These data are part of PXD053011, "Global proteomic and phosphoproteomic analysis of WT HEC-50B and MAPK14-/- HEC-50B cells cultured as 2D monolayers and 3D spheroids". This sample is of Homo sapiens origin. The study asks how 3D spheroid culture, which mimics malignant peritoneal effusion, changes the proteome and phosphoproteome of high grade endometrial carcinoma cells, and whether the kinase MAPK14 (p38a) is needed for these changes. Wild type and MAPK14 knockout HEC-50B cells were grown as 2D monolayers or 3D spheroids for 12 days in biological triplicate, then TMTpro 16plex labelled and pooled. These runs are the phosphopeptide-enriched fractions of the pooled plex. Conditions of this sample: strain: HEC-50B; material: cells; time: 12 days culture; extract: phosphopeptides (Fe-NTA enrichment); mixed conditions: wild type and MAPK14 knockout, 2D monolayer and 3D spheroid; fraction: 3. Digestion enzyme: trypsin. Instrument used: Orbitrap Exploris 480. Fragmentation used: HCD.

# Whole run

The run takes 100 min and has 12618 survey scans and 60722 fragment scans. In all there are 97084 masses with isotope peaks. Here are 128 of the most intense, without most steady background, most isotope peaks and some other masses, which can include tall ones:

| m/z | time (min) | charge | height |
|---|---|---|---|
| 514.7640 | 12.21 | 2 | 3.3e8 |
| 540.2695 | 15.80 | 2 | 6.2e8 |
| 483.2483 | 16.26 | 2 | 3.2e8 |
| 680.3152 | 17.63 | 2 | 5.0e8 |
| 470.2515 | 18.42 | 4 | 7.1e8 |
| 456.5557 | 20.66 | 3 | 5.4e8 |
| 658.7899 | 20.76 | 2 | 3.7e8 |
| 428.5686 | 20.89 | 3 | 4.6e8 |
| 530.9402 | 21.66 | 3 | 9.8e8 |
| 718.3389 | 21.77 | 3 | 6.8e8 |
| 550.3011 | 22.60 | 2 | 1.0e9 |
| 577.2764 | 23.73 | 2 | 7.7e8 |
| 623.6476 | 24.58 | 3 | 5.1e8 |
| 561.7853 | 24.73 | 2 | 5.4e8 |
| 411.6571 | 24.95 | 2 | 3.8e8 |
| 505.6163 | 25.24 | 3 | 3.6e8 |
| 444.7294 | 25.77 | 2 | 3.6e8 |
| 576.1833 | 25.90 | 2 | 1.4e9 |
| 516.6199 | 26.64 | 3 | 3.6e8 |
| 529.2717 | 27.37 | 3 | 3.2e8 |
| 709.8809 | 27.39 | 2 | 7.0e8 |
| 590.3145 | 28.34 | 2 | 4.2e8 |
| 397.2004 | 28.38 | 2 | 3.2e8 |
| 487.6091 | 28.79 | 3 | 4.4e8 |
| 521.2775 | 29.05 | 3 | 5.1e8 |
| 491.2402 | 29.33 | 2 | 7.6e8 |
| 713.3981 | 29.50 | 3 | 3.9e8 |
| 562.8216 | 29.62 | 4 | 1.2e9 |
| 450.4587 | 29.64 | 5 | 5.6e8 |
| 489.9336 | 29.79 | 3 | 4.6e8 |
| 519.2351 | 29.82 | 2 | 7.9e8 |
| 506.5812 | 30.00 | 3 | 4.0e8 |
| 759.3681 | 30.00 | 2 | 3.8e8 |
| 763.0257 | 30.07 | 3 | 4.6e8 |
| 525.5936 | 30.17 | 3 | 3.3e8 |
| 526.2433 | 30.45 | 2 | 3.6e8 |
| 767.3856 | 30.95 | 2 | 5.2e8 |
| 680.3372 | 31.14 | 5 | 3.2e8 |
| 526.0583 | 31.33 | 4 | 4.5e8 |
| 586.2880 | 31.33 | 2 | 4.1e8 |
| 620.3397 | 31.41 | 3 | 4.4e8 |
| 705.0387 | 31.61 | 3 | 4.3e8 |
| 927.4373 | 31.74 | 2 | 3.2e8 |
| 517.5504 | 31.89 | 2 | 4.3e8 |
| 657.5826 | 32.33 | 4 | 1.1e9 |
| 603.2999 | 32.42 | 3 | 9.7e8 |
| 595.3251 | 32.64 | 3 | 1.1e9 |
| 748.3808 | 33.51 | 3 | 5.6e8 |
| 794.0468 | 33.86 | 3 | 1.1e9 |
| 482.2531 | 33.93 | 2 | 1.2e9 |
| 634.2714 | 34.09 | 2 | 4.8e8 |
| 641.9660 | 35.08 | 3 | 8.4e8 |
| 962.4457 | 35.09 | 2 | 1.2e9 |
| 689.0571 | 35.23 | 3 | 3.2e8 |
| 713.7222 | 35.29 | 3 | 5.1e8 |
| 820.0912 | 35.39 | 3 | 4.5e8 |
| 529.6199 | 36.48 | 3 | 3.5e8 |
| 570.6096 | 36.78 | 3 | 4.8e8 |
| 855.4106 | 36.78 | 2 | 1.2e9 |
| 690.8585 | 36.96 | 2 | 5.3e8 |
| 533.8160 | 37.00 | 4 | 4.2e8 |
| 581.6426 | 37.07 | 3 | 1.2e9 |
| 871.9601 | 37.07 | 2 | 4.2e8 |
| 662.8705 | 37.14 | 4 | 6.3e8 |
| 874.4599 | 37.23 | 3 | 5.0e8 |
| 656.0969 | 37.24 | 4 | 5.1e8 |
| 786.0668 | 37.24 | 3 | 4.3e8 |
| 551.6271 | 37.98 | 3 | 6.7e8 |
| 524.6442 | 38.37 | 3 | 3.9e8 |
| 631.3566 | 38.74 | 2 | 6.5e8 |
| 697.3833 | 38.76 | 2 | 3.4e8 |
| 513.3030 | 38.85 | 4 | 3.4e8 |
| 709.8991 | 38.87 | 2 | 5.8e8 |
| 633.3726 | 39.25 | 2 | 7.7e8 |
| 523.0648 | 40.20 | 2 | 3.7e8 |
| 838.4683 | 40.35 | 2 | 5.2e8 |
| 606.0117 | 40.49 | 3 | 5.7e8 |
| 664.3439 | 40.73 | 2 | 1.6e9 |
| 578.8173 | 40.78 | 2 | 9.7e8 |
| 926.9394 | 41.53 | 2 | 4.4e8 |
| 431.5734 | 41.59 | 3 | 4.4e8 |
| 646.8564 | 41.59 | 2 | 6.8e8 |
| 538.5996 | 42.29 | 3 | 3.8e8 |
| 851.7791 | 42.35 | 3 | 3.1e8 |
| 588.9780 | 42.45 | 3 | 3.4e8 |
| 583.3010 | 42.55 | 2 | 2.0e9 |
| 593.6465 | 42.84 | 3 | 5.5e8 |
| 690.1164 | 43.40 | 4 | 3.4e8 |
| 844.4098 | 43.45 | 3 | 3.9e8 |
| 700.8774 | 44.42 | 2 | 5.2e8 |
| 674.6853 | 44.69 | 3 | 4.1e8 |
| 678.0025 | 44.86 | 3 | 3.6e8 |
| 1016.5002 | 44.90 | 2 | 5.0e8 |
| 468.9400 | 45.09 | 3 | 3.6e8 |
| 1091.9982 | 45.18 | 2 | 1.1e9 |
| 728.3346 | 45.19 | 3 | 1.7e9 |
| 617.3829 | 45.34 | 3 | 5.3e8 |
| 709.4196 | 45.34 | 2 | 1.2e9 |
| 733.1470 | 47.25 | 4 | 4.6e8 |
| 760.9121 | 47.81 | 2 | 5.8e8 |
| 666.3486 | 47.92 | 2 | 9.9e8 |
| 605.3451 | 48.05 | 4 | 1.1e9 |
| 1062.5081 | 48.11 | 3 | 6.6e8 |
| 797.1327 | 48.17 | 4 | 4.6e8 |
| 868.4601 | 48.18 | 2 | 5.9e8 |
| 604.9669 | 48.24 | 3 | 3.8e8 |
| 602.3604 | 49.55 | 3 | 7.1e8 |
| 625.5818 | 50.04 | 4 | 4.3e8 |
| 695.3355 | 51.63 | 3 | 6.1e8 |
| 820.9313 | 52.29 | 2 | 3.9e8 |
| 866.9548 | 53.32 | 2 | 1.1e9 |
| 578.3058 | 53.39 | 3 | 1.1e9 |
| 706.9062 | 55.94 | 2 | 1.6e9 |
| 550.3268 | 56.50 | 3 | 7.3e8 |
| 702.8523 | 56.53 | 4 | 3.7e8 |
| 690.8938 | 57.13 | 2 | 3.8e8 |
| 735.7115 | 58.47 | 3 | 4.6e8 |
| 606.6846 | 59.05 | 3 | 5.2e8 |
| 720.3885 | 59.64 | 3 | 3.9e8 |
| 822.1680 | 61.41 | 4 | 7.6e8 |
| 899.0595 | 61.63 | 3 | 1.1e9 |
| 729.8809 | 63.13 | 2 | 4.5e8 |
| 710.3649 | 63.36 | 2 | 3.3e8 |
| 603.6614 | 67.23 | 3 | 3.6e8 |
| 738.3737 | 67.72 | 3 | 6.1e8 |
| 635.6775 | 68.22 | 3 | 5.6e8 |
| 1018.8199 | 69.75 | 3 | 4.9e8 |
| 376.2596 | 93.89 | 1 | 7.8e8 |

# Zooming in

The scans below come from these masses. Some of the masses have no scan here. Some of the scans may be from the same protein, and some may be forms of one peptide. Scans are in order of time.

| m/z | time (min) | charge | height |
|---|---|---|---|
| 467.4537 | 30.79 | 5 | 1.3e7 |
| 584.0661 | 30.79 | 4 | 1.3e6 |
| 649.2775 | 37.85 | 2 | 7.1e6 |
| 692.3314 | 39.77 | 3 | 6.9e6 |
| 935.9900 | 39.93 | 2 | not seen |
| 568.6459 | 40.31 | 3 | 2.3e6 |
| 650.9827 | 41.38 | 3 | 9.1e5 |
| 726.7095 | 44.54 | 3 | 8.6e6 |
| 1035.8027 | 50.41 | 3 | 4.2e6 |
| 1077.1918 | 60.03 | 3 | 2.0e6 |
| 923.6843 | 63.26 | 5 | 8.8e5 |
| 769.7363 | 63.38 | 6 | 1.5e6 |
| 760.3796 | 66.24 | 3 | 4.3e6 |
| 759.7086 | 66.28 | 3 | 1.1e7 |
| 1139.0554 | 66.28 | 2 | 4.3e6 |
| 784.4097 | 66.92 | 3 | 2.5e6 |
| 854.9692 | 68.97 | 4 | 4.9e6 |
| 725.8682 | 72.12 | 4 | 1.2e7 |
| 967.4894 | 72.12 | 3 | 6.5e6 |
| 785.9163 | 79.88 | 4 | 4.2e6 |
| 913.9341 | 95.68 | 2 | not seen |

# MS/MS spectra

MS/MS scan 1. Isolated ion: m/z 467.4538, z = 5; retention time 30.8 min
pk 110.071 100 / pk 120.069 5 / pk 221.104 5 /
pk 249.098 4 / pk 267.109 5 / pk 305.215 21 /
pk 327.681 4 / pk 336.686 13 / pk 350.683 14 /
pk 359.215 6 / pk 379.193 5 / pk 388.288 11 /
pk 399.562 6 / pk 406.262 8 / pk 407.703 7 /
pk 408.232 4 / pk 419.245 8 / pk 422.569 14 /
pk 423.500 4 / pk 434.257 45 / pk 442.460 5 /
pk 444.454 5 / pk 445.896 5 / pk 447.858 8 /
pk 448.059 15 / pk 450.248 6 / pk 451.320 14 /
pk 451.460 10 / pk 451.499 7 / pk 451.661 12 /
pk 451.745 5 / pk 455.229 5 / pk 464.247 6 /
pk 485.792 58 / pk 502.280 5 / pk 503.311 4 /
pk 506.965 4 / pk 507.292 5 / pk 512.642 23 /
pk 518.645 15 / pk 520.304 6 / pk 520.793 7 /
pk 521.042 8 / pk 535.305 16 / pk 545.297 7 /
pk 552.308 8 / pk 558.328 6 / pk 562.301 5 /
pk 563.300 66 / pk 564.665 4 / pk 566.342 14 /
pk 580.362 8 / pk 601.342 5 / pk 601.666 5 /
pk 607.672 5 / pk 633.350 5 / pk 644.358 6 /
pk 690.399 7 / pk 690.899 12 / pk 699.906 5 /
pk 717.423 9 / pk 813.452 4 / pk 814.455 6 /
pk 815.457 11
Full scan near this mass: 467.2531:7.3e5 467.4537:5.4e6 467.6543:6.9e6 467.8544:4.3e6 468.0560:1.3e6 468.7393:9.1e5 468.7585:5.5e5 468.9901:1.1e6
Peak identities: {"451.320": "y1", "580.362": "y2", "717.423": "y3", "359.215": "y3(2+)", "485.792": "y5(2+)", "507.292": "y9(3+)", "545.297": "y11(3+)", "434.257": "b1", "563.300": "b2", "350.683": "b3(2+)", "379.193": "b4(2+)", "407.703": "b5(2+)", "464.247": "b6(2+)", "520.793": "b7(2+)", "399.562": "b8(3+)", "455.229": "b9(3+)", "520.304": "y6-98(2+)", "633.350": "b9-98(2+)", "406.262": "a1", "535.305": "a2", "447.858": "precursor-98(5+)", "249.098": "int. EH-18", "267.109": "int. EH", "110.071": "immonium H", "305.215": "whole tag", "448.059": "precursor-98(5+) iso1"}
Hits:
- [TMTpro]-EEHGGLIRS[Phospho]PRHEK[TMTpro] - 0.99

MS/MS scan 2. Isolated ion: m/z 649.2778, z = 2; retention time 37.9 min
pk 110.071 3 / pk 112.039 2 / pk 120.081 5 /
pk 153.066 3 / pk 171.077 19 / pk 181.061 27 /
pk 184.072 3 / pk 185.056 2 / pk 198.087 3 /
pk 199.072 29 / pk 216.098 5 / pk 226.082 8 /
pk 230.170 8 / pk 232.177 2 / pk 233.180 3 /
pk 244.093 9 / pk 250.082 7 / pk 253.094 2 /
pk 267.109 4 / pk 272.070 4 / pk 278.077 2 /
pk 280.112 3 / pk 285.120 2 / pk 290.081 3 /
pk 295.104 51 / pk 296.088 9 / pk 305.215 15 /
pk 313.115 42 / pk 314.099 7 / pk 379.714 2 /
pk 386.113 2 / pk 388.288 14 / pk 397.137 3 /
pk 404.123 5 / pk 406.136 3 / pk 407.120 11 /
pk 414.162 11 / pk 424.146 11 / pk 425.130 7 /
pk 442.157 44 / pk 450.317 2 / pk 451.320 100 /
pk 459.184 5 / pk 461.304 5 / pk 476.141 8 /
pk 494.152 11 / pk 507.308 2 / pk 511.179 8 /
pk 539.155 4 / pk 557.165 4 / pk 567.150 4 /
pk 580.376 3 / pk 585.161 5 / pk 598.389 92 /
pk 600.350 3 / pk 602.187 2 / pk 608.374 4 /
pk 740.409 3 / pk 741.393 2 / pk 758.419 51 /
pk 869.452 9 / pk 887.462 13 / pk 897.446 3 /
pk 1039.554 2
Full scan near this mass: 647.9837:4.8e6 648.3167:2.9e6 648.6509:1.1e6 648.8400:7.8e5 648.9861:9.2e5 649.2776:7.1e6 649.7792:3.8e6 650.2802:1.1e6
Peak identities: {"451.320": "y1", "598.389": "y2", "758.419": "y3", "887.462": "y4", "580.376": "y2-18", "740.409": "y3-18", "741.393": "y3-17", "869.452": "y4-18", "199.072": "b2-98", "313.115": "b3-98", "442.157": "b4-98", "602.187": "b5-98", "216.098": "int. NE-28", "226.082": "int. NE-18", "244.093": "int. NE", "272.070": "int. EC[Carbamidomethyl]-18", "290.081": "int. EC[Carbamidomethyl]", "386.113": "int. NEC[Carbamidomethyl]-18", "404.123": "int. NEC[Carbamidomethyl]", "120.081": "immonium F", "305.215": "whole tag"}
Hits:
- [Acetyl]-SS[Phospho]NEC[Carbamidomethyl]FK[TMTpro] - 0.55
- [Acetyl]-S[Phospho]SNEC[Carbamidomethyl]FK[TMTpro] - 0.45
These differ only in where the modification sits.

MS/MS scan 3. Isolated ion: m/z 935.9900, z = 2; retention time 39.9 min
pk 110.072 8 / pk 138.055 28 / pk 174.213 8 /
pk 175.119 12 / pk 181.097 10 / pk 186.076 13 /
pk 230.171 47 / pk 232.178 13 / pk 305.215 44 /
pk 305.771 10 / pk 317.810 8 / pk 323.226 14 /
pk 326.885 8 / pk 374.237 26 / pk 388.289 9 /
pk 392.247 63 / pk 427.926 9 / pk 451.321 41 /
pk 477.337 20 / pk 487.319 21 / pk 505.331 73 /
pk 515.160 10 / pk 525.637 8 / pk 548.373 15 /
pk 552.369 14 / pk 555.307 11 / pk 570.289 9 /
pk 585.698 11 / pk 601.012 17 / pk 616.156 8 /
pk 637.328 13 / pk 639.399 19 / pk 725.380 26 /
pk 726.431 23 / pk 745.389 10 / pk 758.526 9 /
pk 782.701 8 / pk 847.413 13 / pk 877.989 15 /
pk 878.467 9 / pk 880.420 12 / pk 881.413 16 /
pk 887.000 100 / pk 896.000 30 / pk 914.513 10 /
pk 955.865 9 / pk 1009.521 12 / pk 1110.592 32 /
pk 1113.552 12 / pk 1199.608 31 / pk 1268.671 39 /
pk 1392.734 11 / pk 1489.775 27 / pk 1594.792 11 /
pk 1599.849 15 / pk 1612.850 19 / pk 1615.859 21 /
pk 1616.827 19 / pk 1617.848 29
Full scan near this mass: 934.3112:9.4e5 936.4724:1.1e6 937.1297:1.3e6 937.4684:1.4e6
Peak identities: {"451.321": "y1", "552.369": "y2", "639.399": "y3", "726.431": "y4", "914.513": "y6", "392.247": "b1", "505.331": "b2", "1268.671": "y10-98", "487.319": "b2-18", "477.337": "a2", "887.000": "precursor-98(2+)", "305.215": "whole tag"}
Hits:
- [TMTpro]-SLPS[Phospho]TSSTSSTK[TMTpro] - 0.55
- [TMTpro]-SLPST[Phospho]SSTSSTK[TMTpro] - 0.20
- [TMTpro]-SLPSTS[Phospho]STSSTK[TMTpro] - 0.20
These differ only in where the modification sits.

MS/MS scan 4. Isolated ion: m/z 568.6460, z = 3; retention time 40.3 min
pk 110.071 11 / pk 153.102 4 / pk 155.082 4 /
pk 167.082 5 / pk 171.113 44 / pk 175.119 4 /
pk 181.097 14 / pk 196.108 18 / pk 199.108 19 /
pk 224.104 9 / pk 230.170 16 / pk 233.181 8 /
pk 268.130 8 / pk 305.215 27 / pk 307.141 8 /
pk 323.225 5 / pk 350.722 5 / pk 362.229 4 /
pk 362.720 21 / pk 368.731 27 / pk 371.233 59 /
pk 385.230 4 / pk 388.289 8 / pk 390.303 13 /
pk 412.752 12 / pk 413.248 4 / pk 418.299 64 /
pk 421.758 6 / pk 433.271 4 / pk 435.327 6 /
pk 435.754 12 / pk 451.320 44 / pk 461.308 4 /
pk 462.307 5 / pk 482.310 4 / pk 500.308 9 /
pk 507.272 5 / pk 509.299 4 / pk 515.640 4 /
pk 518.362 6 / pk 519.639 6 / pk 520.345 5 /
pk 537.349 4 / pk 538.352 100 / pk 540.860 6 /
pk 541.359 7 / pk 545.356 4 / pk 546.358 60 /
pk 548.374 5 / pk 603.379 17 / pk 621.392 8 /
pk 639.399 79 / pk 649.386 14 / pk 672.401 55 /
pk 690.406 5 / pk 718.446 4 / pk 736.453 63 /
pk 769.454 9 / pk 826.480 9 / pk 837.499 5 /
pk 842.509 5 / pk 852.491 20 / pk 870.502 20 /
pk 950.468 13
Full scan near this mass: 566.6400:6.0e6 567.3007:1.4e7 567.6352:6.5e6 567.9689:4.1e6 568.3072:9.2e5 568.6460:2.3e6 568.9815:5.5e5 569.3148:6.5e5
Peak identities: {"451.320": "y1", "538.352": "y2", "639.399": "y3", "736.453": "y4", "368.731": "y4(2+)", "837.499": "y5", "418.299": "b1", "546.358": "b2", "603.379": "b3", "520.345": "y2-18", "621.392": "y3-18", "718.446": "y4-18", "672.401": "b4-98", "769.454": "b5-98", "870.502": "b6-98", "950.468": "b6-18", "390.303": "a1", "518.362": "a2", "171.113": "int. PT-28", "181.097": "int. PT-18", "199.108": "int. PT", "305.215": "whole tag"}
Hits:
- [TMTpro]-LQGS[Phospho]PTPTSK[TMTpro] - 0.99

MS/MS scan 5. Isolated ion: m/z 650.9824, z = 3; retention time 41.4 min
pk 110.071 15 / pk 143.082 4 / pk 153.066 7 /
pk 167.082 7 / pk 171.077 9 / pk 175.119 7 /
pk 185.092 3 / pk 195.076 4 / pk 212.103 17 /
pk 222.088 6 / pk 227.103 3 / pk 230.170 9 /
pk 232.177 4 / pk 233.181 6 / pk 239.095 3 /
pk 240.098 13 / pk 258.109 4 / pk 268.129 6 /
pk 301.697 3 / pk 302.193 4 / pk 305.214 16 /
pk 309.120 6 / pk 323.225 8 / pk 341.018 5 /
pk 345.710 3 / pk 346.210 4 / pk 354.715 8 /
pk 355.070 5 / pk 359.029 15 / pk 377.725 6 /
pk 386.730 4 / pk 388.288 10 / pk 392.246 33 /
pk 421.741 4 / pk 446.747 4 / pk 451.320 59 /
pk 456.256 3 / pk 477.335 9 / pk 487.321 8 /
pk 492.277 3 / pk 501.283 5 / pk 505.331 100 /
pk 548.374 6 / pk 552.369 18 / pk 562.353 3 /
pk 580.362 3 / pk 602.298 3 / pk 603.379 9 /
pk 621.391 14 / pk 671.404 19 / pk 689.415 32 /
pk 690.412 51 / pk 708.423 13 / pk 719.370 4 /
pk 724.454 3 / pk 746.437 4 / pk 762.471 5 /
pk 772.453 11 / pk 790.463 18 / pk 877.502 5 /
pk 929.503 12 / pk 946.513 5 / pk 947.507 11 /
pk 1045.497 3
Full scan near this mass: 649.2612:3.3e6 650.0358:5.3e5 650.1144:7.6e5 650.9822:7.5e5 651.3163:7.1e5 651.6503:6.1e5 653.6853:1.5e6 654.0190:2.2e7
Peak identities: {"451.320": "y1", "552.369": "y2", "719.370": "y3", "392.246": "b1", "505.331": "b2", "689.415": "b4", "790.463": "b5", "877.502": "b6", "621.391": "y3-98", "708.423": "y4-98", "354.715": "y4-98(2+)", "487.321": "b2-18", "671.404": "b4-18", "772.453": "b5-18", "946.513": "b7-98", "477.335": "a2", "762.471": "a5", "167.082": "int. PS-18", "185.092": "int. PS", "305.214": "whole tag"}
Hits:
- [TMTpro]-SLPSTSS[Phospho]TSS[Phospho]TK[TMTpro] - 0.75
- [TMTpro]-SLPSTSST[Phospho]SS[Phospho]TK[TMTpro] - 0.10
- [TMTpro]-SLPSTS[Phospho]STSS[Phospho]TK[TMTpro] - 0.10
These differ only in where the modification sits.

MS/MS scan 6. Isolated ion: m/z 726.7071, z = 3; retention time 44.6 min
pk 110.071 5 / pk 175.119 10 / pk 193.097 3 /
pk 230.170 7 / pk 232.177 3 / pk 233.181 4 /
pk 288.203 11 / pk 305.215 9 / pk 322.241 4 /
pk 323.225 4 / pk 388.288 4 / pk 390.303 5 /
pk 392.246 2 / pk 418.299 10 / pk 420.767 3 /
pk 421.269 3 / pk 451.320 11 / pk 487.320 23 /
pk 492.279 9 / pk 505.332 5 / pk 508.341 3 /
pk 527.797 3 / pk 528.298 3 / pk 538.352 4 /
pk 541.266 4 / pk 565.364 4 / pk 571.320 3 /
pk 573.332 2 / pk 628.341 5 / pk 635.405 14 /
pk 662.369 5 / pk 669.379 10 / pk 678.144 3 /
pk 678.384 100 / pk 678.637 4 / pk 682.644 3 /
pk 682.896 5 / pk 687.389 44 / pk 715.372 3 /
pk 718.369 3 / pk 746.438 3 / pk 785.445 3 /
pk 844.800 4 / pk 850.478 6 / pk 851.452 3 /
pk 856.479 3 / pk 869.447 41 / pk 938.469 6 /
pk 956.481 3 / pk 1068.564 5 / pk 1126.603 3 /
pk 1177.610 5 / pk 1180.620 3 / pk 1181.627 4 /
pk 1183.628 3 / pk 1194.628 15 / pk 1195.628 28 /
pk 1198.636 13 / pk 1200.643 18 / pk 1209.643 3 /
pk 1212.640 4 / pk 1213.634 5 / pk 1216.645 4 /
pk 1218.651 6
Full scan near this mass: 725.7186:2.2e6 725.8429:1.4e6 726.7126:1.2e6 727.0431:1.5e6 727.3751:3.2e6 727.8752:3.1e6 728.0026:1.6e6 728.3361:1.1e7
Peak identities: no assignments
Hits: unassigned

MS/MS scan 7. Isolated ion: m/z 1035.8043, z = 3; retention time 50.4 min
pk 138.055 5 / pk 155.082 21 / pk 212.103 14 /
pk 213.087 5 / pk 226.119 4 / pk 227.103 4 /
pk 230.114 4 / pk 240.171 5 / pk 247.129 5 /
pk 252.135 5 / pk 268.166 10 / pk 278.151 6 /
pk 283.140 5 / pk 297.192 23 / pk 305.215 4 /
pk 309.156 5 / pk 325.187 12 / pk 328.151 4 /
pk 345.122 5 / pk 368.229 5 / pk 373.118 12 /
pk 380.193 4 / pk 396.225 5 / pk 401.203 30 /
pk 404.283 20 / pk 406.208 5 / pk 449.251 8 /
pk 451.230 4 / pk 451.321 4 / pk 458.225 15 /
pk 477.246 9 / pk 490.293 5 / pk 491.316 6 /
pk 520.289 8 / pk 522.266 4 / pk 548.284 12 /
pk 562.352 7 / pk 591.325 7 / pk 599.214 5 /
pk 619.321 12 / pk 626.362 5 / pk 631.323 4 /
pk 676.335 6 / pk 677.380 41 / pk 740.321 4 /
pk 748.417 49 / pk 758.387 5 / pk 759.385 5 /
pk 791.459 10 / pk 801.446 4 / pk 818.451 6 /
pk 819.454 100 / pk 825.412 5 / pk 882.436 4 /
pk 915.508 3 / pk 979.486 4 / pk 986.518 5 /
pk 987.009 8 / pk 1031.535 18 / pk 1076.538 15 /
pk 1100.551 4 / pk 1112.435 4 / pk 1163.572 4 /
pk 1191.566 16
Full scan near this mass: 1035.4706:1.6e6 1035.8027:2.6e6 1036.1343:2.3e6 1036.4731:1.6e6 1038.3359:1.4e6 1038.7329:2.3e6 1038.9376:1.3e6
Peak identities: {"247.129": "y2", "401.203": "y4", "458.225": "y5", "825.412": "y10", "882.436": "y11", "979.486": "y12", "1076.538": "y13", "404.283": "b1", "491.316": "b2", "562.352": "b3", "677.380": "b4", "748.417": "b5", "819.454": "b6", "1031.535": "b8", "1191.566": "b9", "801.446": "b6-18", "791.459": "a6", "1163.572": "a9", "155.082": "int. PG", "212.103": "int. GPG", "213.087": "int. PD", "226.119": "int. PGA", "227.103": "int. PE", "252.135": "int. PPG", "268.166": "int. PGI", "283.140": "int. GPGA", "309.156": "int. PGPG", "325.187": "int. GPGI", "328.151": "int. PET", "373.118": "int. PDC[Carbamidomethyl]", "380.193": "int. PGPGA", "406.208": "int. PPGPG", "451.230": "int. PGPGAA", "477.246": "int. PPGPGA", "599.214": "int. PDC[Carbamidomethyl]PE", "305.215": "whole tag"}
Hits:
- [TMTpro]-VSADAAPDC[Carbamidomethyl]PETSNQT[Phospho]PPGPGAAAGPGID with an M+1 precursor - 0.65
- [TMTpro]-VSADAAPDC[Carbamidomethyl]PETS[Phospho]NQTPPGPGAAAGPGID with an M+1 precursor - 0.20
- [TMTpro]-VSADAAPDC[Carbamidomethyl]PET[Phospho]SNQTPPGPGAAAGPGID with an M+1 precursor - 0.10
These differ only in where the modification sits.

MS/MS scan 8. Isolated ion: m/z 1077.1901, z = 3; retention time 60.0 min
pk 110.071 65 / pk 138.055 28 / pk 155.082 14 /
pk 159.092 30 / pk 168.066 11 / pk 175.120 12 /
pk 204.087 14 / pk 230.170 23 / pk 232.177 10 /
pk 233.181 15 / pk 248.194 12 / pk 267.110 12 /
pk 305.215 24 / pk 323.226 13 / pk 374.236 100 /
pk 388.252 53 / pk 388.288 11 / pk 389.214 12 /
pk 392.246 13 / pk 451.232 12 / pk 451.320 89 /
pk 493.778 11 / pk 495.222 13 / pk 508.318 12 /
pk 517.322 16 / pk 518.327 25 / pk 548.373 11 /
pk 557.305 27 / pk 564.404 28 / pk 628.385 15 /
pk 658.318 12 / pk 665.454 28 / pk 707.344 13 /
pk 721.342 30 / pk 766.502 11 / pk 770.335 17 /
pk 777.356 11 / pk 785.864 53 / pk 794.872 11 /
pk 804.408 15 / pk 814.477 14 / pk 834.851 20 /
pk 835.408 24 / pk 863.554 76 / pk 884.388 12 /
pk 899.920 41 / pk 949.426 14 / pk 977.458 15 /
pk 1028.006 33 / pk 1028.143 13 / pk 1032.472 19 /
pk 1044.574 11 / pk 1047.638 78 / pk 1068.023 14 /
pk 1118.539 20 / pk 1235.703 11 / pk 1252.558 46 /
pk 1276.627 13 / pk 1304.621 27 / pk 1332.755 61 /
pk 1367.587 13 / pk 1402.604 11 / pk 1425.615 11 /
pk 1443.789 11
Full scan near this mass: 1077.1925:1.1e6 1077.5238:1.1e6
Peak identities: {"451.320": "y1", "564.404": "y2", "665.454": "y3", "766.502": "y4", "863.554": "y5", "1047.638": "y7", "1235.703": "y9", "1332.755": "y10", "770.335": "b5", "1402.604": "b11", "834.851": "b13(2+)", "884.388": "b14(2+)", "1443.789": "y11-18", "1118.539": "b10-98", "1304.621": "b11-98", "721.342": "b12-98(2+)", "785.864": "b13-98(2+)", "899.920": "b15-98(2+)", "155.082": "int. PG", "267.110": "int. HE", "495.222": "int. HEVE", "110.071": "immonium H", "159.092": "immonium W", "305.215": "whole tag"}
Hits:
- [TMTpro]-S[Phospho]PGSGSQSSGWHEVEPGMPSPTTLK[TMTpro] with an M+1 precursor - 0.60
- [TMTpro]-SPGS[Phospho]GSQSSGWHEVEPGMPSPTTLK[TMTpro] with an M+1 precursor - 0.15
- [TMTpro]-SPGSGS[Phospho]QSSGWHEVEPGMPSPTTLK[TMTpro] with an M+1 precursor - 0.10
- [TMTpro]-SPGSGSQS[Phospho]SGWHEVEPGMPSPTTLK[TMTpro] with an M+1 precursor - 0.05
These differ only in where the modification sits.

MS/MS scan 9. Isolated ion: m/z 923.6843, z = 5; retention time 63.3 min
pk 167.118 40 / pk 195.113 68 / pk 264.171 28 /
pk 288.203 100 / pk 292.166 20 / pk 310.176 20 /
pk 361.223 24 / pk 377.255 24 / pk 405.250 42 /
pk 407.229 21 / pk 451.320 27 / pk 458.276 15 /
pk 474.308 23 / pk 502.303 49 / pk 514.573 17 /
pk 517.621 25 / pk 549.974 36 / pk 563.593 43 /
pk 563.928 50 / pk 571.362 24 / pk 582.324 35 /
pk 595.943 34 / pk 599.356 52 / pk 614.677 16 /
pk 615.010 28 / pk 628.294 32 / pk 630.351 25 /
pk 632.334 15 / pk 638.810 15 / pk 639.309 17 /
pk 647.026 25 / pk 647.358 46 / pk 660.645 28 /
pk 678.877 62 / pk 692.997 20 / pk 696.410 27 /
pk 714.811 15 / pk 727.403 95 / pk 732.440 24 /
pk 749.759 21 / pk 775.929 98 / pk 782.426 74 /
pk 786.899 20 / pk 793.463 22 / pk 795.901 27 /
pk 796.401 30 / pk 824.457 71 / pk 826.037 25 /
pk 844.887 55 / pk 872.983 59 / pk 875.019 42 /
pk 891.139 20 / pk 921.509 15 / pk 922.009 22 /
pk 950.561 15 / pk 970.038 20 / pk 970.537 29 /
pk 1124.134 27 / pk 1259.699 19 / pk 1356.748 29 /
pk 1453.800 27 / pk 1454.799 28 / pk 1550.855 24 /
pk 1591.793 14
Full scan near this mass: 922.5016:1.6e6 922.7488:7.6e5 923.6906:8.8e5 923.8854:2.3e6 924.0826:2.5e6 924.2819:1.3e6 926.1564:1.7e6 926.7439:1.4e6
Peak identities: {"288.203": "y2", "950.561": "y5", "1259.699": "y8", "630.351": "y8(2+)", "1356.748": "y9", "678.877": "y9(2+)", "1453.800": "y10", "727.403": "y10(2+)", "1550.855": "y11", "775.929": "y11(2+)", "517.621": "y11(3+)", "824.457": "y12(2+)", "549.974": "y12(3+)", "872.983": "y13(2+)", "582.324": "y13(3+)", "921.509": "y14(2+)", "614.677": "y14(3+)", "970.038": "y15(2+)", "647.026": "y15(3+)", "714.811": "b9(2+)", "514.573": "b10(3+)", "844.887": "b11(2+)", "563.593": "b11(3+)", "595.943": "b12(3+)", "628.294": "b13(3+)", "660.645": "b14(3+)", "692.997": "b15(3+)", "1454.799": "y25-17(2+)", "782.426": "b4-98", "795.901": "b11-98(2+)", "167.118": "int. PP-28", "195.113": "int. PP", "292.166": "int. PPP", "405.250": "int. PPPL", "502.303": "int. PPPPL", "599.356": "int. PPPPPL", "563.928": "b11(3+) iso1", "615.010": "y14(3+) iso1", "647.358": "y15(3+) iso1", "796.401": "b11-98(2+) iso1", "922.009": "y14(2+) iso1", "970.537": "y15(2+) iso1"}
Hits:
- [TMTpro]-DRHS[Phospho]PPGC[Carbamidomethyl]HLFPPPPPPPPPLPPPPPPPPPDK[TMTpro]DDIR with an M+1 precursor - 0.99

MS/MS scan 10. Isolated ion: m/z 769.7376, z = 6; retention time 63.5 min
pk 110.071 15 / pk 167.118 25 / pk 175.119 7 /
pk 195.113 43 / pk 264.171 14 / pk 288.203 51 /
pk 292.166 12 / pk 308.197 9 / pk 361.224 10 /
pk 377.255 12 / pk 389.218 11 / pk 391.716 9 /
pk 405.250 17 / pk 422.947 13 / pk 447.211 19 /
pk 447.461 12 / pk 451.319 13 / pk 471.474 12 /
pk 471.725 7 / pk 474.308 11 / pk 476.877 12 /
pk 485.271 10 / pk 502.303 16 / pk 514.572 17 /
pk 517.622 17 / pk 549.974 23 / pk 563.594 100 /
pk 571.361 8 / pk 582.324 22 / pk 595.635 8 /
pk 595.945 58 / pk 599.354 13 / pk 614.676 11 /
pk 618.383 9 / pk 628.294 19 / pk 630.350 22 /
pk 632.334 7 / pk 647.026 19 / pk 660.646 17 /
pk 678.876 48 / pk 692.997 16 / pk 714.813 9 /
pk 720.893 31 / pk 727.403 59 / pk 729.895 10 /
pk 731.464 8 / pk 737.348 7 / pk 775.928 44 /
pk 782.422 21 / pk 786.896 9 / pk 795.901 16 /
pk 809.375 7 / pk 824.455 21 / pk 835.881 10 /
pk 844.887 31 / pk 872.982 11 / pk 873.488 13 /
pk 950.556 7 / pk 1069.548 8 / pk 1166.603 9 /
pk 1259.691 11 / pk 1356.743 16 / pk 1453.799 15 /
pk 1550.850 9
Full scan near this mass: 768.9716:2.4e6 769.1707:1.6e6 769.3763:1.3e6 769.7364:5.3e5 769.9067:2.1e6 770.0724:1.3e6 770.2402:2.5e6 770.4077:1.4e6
Peak identities: {"175.119": "y1", "288.203": "y2", "950.556": "y5", "1259.691": "y8", "630.350": "y8(2+)", "1356.743": "y9", "678.876": "y9(2+)", "1453.799": "y10", "727.403": "y10(2+)", "485.271": "y10(3+)", "1550.850": "y11", "775.928": "y11(2+)", "517.622": "y11(3+)", "824.455": "y12(2+)", "549.974": "y12(3+)", "872.982": "y13(2+)", "582.324": "y13(3+)", "614.676": "y14(3+)", "647.026": "y15(3+)", "714.813": "b9(2+)", "476.877": "b9(3+)", "514.572": "b10(3+)", "844.887": "b11(2+)", "563.594": "b11(3+)", "595.945": "b12(3+)", "628.294": "b13(3+)", "660.646": "b14(3+)", "692.997": "b15(3+)", "782.422": "b4-98", "391.716": "b4-98(2+)", "795.901": "b11-98(2+)", "835.881": "b11-18(2+)", "167.118": "int. PP-28", "195.113": "int. PP", "292.166": "int. PPP", "308.197": "int. PPL", "389.218": "int. PPPP", "405.250": "int. PPPL", "502.303": "int. PPPPL", "599.354": "int. PPPPPL", "110.071": "immonium H", "873.488": "y13(2+) iso1"}
Hits:
- [TMTpro]-DRHS[Phospho]PPGC[Carbamidomethyl]HLFPPPPPPPPPLPPPPPPPPPDK[TMTpro]DDIR - 0.99

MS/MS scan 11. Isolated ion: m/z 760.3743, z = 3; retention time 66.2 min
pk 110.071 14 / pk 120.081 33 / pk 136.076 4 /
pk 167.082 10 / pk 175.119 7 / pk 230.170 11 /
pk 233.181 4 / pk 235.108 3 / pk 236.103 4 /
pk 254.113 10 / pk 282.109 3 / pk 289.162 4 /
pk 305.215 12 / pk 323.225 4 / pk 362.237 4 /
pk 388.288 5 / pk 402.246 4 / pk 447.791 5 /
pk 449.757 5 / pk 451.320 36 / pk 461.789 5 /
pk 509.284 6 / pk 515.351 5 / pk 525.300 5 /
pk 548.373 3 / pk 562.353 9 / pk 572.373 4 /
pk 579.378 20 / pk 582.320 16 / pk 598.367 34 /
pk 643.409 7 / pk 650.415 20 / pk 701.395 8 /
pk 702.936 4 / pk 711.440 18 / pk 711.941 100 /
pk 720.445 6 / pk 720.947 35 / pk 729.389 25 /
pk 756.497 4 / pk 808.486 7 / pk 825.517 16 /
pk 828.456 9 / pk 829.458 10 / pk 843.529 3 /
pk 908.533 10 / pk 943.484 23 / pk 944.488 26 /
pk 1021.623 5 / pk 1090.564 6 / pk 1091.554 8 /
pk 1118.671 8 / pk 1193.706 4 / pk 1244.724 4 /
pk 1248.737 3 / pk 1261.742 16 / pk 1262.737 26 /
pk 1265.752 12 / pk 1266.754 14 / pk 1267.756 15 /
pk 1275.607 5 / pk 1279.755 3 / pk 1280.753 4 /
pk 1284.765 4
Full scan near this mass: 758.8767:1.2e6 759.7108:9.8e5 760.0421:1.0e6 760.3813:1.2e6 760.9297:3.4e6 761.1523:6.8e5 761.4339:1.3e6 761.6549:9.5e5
Peak identities: {"451.320": "y1", "579.378": "y2", "650.415": "y3", "808.486": "y5", "362.237": "b1", "525.300": "b2", "582.320": "b3", "729.389": "b4", "828.456": "b5", "943.484": "b6", "562.353": "y2-17", "701.395": "a4", "120.081": "immonium F", "136.076": "immonium Y", "305.215": "whole tag", "829.458": "b5 iso1", "944.488": "b6 iso1"}
Hits:
- [TMTpro]-GYGFVDFDS[Phospho]PSAAQK[TMTpro] with an M+2 precursor - 0.98

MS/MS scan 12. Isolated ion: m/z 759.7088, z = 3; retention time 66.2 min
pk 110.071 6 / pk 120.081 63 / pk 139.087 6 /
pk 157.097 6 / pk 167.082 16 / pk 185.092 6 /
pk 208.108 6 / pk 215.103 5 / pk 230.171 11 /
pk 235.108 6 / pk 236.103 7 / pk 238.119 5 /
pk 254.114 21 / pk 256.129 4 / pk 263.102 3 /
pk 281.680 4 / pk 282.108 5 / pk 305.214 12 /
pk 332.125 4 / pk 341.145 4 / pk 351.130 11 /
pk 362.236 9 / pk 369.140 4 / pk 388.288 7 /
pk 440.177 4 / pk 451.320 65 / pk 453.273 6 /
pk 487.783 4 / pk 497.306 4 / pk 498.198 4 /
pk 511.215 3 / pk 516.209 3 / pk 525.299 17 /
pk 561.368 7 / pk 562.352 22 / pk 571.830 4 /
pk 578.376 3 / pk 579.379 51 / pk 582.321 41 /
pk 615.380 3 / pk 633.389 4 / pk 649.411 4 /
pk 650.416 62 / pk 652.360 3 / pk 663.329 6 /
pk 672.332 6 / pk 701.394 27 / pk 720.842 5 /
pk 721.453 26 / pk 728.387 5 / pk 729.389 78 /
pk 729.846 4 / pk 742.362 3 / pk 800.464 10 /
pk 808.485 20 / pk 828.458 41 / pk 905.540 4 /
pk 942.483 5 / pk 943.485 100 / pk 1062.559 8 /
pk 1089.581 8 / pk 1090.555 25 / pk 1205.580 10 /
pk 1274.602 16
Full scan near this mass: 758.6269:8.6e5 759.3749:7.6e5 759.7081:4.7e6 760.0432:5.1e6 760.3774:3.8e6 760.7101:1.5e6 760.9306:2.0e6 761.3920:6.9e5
Peak identities: {"451.320": "y1", "579.379": "y2", "650.416": "y3", "721.453": "y4", "808.485": "y5", "905.540": "y6", "453.273": "y6(2+)", "362.236": "b1", "525.299": "b2", "582.321": "b3", "729.389": "b4", "828.458": "b5", "943.485": "b6", "1090.555": "b7", "1205.580": "b8", "561.368": "y2-18", "562.352": "y2-17", "281.680": "y2-17(2+)", "633.389": "y3-17", "487.783": "y7-98(2+)", "1089.581": "y8-98", "1274.602": "b9-98", "497.306": "a2", "701.394": "a4", "800.464": "a5", "1062.559": "a7", "157.097": "int. PS-28", "167.082": "int. PS-18", "185.092": "int. PS", "215.103": "int. VD", "235.108": "int. DF-28", "238.119": "int. PSA-18", "256.129": "int. PSA", "263.102": "int. DF", "120.081": "immonium F", "305.214": "whole tag"}
Hits:
- [TMTpro]-GYGFVDFDS[Phospho]PSAAQK[TMTpro] - 0.99

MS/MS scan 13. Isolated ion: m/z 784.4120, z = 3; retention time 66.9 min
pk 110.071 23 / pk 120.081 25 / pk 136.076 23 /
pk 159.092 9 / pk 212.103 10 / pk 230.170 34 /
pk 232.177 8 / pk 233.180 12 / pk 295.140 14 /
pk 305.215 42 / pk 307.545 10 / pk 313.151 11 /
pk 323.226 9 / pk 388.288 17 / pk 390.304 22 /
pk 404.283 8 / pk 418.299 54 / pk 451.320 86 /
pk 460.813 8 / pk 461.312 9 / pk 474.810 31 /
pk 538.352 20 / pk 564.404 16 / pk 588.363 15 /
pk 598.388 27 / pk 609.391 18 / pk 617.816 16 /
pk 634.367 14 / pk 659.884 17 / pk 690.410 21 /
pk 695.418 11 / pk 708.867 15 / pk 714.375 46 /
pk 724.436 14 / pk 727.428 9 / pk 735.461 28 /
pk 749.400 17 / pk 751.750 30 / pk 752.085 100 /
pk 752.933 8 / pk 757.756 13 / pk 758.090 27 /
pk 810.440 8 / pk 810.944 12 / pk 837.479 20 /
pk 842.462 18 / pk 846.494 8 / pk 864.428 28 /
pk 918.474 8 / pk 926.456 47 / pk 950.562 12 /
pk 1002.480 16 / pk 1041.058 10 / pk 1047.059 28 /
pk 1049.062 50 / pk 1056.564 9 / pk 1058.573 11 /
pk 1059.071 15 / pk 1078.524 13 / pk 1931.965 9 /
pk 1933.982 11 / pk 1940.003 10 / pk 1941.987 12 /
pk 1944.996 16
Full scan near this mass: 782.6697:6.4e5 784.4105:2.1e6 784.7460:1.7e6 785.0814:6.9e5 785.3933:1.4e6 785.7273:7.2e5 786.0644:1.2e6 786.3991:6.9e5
Peak identities: {"451.320": "y1", "564.404": "y2", "724.436": "y3", "418.299": "b1", "634.367": "b3", "749.400": "b4", "864.428": "b5", "1078.524": "b7", "617.816": "b8(2+)", "588.363": "y7-98(2+)", "695.418": "y9-98(2+)", "752.933": "y10-98(2+)", "810.440": "y11-98(2+)", "918.474": "y13-98(2+)", "708.867": "b10-98(2+)", "390.304": "a1", "751.750": "precursor-98(3+)", "305.215": "whole tag", "810.944": "y11-98(2+) iso1"}
Hits:
- [TMTpro]-ITDDDVDRIS[Phospho]LC[Carbamidomethyl]LK[TMTpro] - 0.99

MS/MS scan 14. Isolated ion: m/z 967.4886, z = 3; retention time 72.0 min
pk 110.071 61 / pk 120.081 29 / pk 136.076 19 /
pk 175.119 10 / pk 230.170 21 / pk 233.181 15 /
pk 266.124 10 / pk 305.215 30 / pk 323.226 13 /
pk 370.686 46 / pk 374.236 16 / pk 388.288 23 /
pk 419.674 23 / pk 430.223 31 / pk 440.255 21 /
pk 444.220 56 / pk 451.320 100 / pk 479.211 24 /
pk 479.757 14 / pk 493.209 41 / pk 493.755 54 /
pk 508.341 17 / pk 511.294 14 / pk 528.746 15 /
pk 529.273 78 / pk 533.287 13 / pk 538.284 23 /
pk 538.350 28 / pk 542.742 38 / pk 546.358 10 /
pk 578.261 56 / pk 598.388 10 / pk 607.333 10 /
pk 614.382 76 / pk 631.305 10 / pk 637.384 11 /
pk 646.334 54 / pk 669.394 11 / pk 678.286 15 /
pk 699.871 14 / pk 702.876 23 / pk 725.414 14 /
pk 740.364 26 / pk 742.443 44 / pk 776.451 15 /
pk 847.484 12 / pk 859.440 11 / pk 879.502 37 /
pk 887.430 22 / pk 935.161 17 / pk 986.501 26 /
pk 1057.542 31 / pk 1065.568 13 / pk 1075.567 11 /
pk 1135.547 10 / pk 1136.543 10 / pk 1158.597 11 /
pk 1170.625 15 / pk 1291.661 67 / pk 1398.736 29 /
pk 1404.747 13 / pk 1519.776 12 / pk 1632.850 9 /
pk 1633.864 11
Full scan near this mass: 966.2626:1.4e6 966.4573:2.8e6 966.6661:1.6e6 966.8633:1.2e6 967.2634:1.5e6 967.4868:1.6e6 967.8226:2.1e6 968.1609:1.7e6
Peak identities: {"451.320": "y1", "614.382": "y2", "742.443": "y3", "879.502": "y4", "440.255": "y4(2+)", "1065.568": "y6", "533.287": "y6(2+)", "1291.661": "y8", "646.334": "y8(2+)", "1404.747": "y9", "702.876": "y9(2+)", "1519.776": "y10", "1632.850": "y11", "419.674": "b4(2+)", "493.209": "b5(2+)", "542.742": "b6(2+)", "578.261": "b7(2+)", "725.414": "y3-17", "511.294": "b2-98", "740.364": "b4-98", "370.686": "b4-98(2+)", "887.430": "b5-98", "986.501": "b6-98", "493.755": "b6-98(2+)", "1057.542": "b7-98", "529.273": "b7-98(2+)", "1170.625": "b8-98", "1398.736": "b10-98", "699.871": "b10-98(2+)", "444.220": "a1", "266.124": "int. HQ", "678.286": "int. PEGEHQ", "110.071": "immonium H", "120.081": "immonium F", "136.076": "immonium Y", "305.215": "whole tag", "1633.864": "y11 iso1"}
Hits:
- [TMTpro]-S[Phospho]HNDFVAILDLPEGEHQYK[TMTpro] - 0.99

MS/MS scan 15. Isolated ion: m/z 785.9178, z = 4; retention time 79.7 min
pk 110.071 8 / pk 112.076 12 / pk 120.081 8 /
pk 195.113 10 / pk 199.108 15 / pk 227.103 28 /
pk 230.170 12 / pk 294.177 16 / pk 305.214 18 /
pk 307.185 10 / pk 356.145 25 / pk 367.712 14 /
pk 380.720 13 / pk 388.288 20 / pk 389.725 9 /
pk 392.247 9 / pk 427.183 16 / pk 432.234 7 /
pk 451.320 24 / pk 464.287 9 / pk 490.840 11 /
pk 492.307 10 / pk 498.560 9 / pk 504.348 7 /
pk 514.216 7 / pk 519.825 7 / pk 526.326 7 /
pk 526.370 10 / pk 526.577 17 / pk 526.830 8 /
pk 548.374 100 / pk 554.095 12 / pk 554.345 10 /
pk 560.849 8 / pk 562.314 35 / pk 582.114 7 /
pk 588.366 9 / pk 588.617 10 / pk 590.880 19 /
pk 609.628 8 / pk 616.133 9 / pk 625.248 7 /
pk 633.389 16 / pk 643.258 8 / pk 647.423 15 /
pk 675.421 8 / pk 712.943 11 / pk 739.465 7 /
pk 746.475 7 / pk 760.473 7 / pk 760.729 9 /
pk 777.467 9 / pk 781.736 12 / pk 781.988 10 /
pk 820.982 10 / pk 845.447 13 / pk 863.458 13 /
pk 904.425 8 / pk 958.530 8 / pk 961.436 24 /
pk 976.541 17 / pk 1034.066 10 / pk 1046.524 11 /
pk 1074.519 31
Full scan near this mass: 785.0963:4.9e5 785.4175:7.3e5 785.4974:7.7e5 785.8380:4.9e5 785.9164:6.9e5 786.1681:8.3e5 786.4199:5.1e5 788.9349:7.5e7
Peak identities: {"451.320": "y1", "548.374": "y2", "490.840": "y3(2+)", "590.880": "y5(2+)", "647.423": "y6(2+)", "712.943": "y7(2+)", "777.467": "y8(2+)", "820.982": "y9(2+)", "1034.066": "y13(2+)", "392.247": "b1", "961.436": "b6", "1074.519": "b7", "562.314": "b3-98", "863.458": "b6-98", "976.541": "b7-98", "1046.524": "a7", "199.108": "int. PE-28", "227.103": "int. PE", "356.145": "int. PEE", "427.183": "int. PEEA", "504.348": "int. AK[TMTpro]", "514.216": "int. PEEAS", "633.389": "int. EAK[TMTpro]", "643.258": "int. PEEASE", "746.475": "int. LEAK[TMTpro]", "120.081": "immonium F", "305.214": "whole tag"}
Hits:
- [TMTpro]-STS[Phospho]PFGIPEEASEMLEAK[TMTpro]PK[TMTpro] - 0.85
- [TMTpro]-ST[Phospho]SPFGIPEEASEMLEAK[TMTpro]PK[TMTpro] - 0.10
These differ only in where the modification sits.

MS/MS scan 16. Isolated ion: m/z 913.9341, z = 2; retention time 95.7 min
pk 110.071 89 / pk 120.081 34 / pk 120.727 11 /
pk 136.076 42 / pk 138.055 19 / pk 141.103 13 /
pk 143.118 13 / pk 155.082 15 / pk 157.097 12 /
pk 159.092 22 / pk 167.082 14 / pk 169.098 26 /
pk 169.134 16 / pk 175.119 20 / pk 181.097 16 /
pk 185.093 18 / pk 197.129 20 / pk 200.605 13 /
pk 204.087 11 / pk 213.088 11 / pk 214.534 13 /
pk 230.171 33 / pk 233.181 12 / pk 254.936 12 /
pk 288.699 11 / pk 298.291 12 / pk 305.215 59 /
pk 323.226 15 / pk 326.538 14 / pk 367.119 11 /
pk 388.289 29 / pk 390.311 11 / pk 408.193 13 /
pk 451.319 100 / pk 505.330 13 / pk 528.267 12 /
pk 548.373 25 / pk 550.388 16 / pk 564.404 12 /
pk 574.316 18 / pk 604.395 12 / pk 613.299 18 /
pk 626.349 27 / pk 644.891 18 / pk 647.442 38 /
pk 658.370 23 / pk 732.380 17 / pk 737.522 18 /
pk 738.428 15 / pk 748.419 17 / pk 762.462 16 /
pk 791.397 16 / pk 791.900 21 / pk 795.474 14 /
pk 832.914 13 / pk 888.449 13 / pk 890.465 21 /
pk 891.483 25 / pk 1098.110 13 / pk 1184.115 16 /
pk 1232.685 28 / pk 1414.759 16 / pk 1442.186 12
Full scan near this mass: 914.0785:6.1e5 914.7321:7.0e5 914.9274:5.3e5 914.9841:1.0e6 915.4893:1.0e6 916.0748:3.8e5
Peak identities: no assignments
Hits: unknown

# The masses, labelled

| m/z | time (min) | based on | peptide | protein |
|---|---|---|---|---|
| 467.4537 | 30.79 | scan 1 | [TMTpro]-EEHGGLIRS[Phospho]PRHEK[TMTpro] | U2AF2 |
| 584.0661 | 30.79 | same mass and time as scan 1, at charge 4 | [TMTpro]-EEHGGLIRS[Phospho]PRHEK[TMTpro] | U2AF2 |
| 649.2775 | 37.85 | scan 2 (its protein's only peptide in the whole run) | [Acetyl]-SS[Phospho]NEC[Carbamidomethyl]FK[TMTpro] (site uncertain) | CNBP (rests on one peptide) |
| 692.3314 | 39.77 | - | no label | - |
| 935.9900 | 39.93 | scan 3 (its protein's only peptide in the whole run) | [TMTpro]-SLPS[Phospho]TSSTSSTK[TMTpro] (site uncertain) | NFIA (rests on one peptide) |
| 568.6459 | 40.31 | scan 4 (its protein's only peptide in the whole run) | [TMTpro]-LQGS[Phospho]PTPTSK[TMTpro] | CASKIN1 (rests on one peptide) |
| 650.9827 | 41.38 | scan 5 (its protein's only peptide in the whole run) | [TMTpro]-SLPSTSS[Phospho]TSS[Phospho]TK[TMTpro] (site uncertain) | NFIA (rests on one peptide) |
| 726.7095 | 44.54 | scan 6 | no label | - |
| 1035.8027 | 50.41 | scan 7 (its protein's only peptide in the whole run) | [TMTpro]-VSADAAPDC[Carbamidomethyl]PETSNQT[Phospho]PPGPGAAAGPGID with an M+1 precursor (site uncertain) | TRMT1 (rests on one peptide) |
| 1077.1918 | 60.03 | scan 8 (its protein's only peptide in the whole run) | [TMTpro]-S[Phospho]PGSGSQSSGWHEVEPGMPSPTTLK[TMTpro] with an M+1 precursor (site uncertain) | NFIA (rests on one peptide) |
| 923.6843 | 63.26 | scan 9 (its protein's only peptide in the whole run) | [TMTpro]-DRHS[Phospho]PPGC[Carbamidomethyl]HLFPPPPPPPPPLPPPPPPPPPDK[TMTpro]DDIR with an M+1 precursor | CHD3 (rests on one peptide) |
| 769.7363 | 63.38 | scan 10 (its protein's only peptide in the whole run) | [TMTpro]-DRHS[Phospho]PPGC[Carbamidomethyl]HLFPPPPPPPPPLPPPPPPPPPDK[TMTpro]DDIR | CHD3 (rests on one peptide) |
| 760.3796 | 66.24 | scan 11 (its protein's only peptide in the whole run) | [TMTpro]-GYGFVDFDS[Phospho]PSAAQK[TMTpro] with an M+2 precursor | RBMS2 (rests on one peptide) |
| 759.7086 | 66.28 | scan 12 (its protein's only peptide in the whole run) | [TMTpro]-GYGFVDFDS[Phospho]PSAAQK[TMTpro] | RBMS2 (rests on one peptide) |
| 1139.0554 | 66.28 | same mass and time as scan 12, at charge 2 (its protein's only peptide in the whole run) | [TMTpro]-GYGFVDFDS[Phospho]PSAAQK[TMTpro] | RBMS2 (rests on one peptide) |
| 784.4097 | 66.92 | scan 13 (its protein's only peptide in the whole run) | [TMTpro]-ITDDDVDRIS[Phospho]LC[Carbamidomethyl]LK[TMTpro] | COPB1 (rests on one peptide) |
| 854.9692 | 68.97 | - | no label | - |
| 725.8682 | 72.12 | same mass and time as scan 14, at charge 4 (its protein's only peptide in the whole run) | [TMTpro]-S[Phospho]HNDFVAILDLPEGEHQYK[TMTpro] | PRKAB2 (rests on one peptide) |
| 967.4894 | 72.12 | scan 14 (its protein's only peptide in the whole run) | [TMTpro]-S[Phospho]HNDFVAILDLPEGEHQYK[TMTpro] | PRKAB2 (rests on one peptide) |
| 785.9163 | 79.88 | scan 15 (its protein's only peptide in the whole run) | [TMTpro]-STS[Phospho]PFGIPEEASEMLEAK[TMTpro]PK[TMTpro] (site uncertain) | GPRASP2 (rests on one peptide) |
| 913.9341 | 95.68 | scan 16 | no label | - |

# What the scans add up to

- Scans 3, 5 and 8: 2 peptides of Nuclear factor 1 A-type (NFIA, Q12857). These scans cover residues 265-276 and 300-324 of its 509 residues.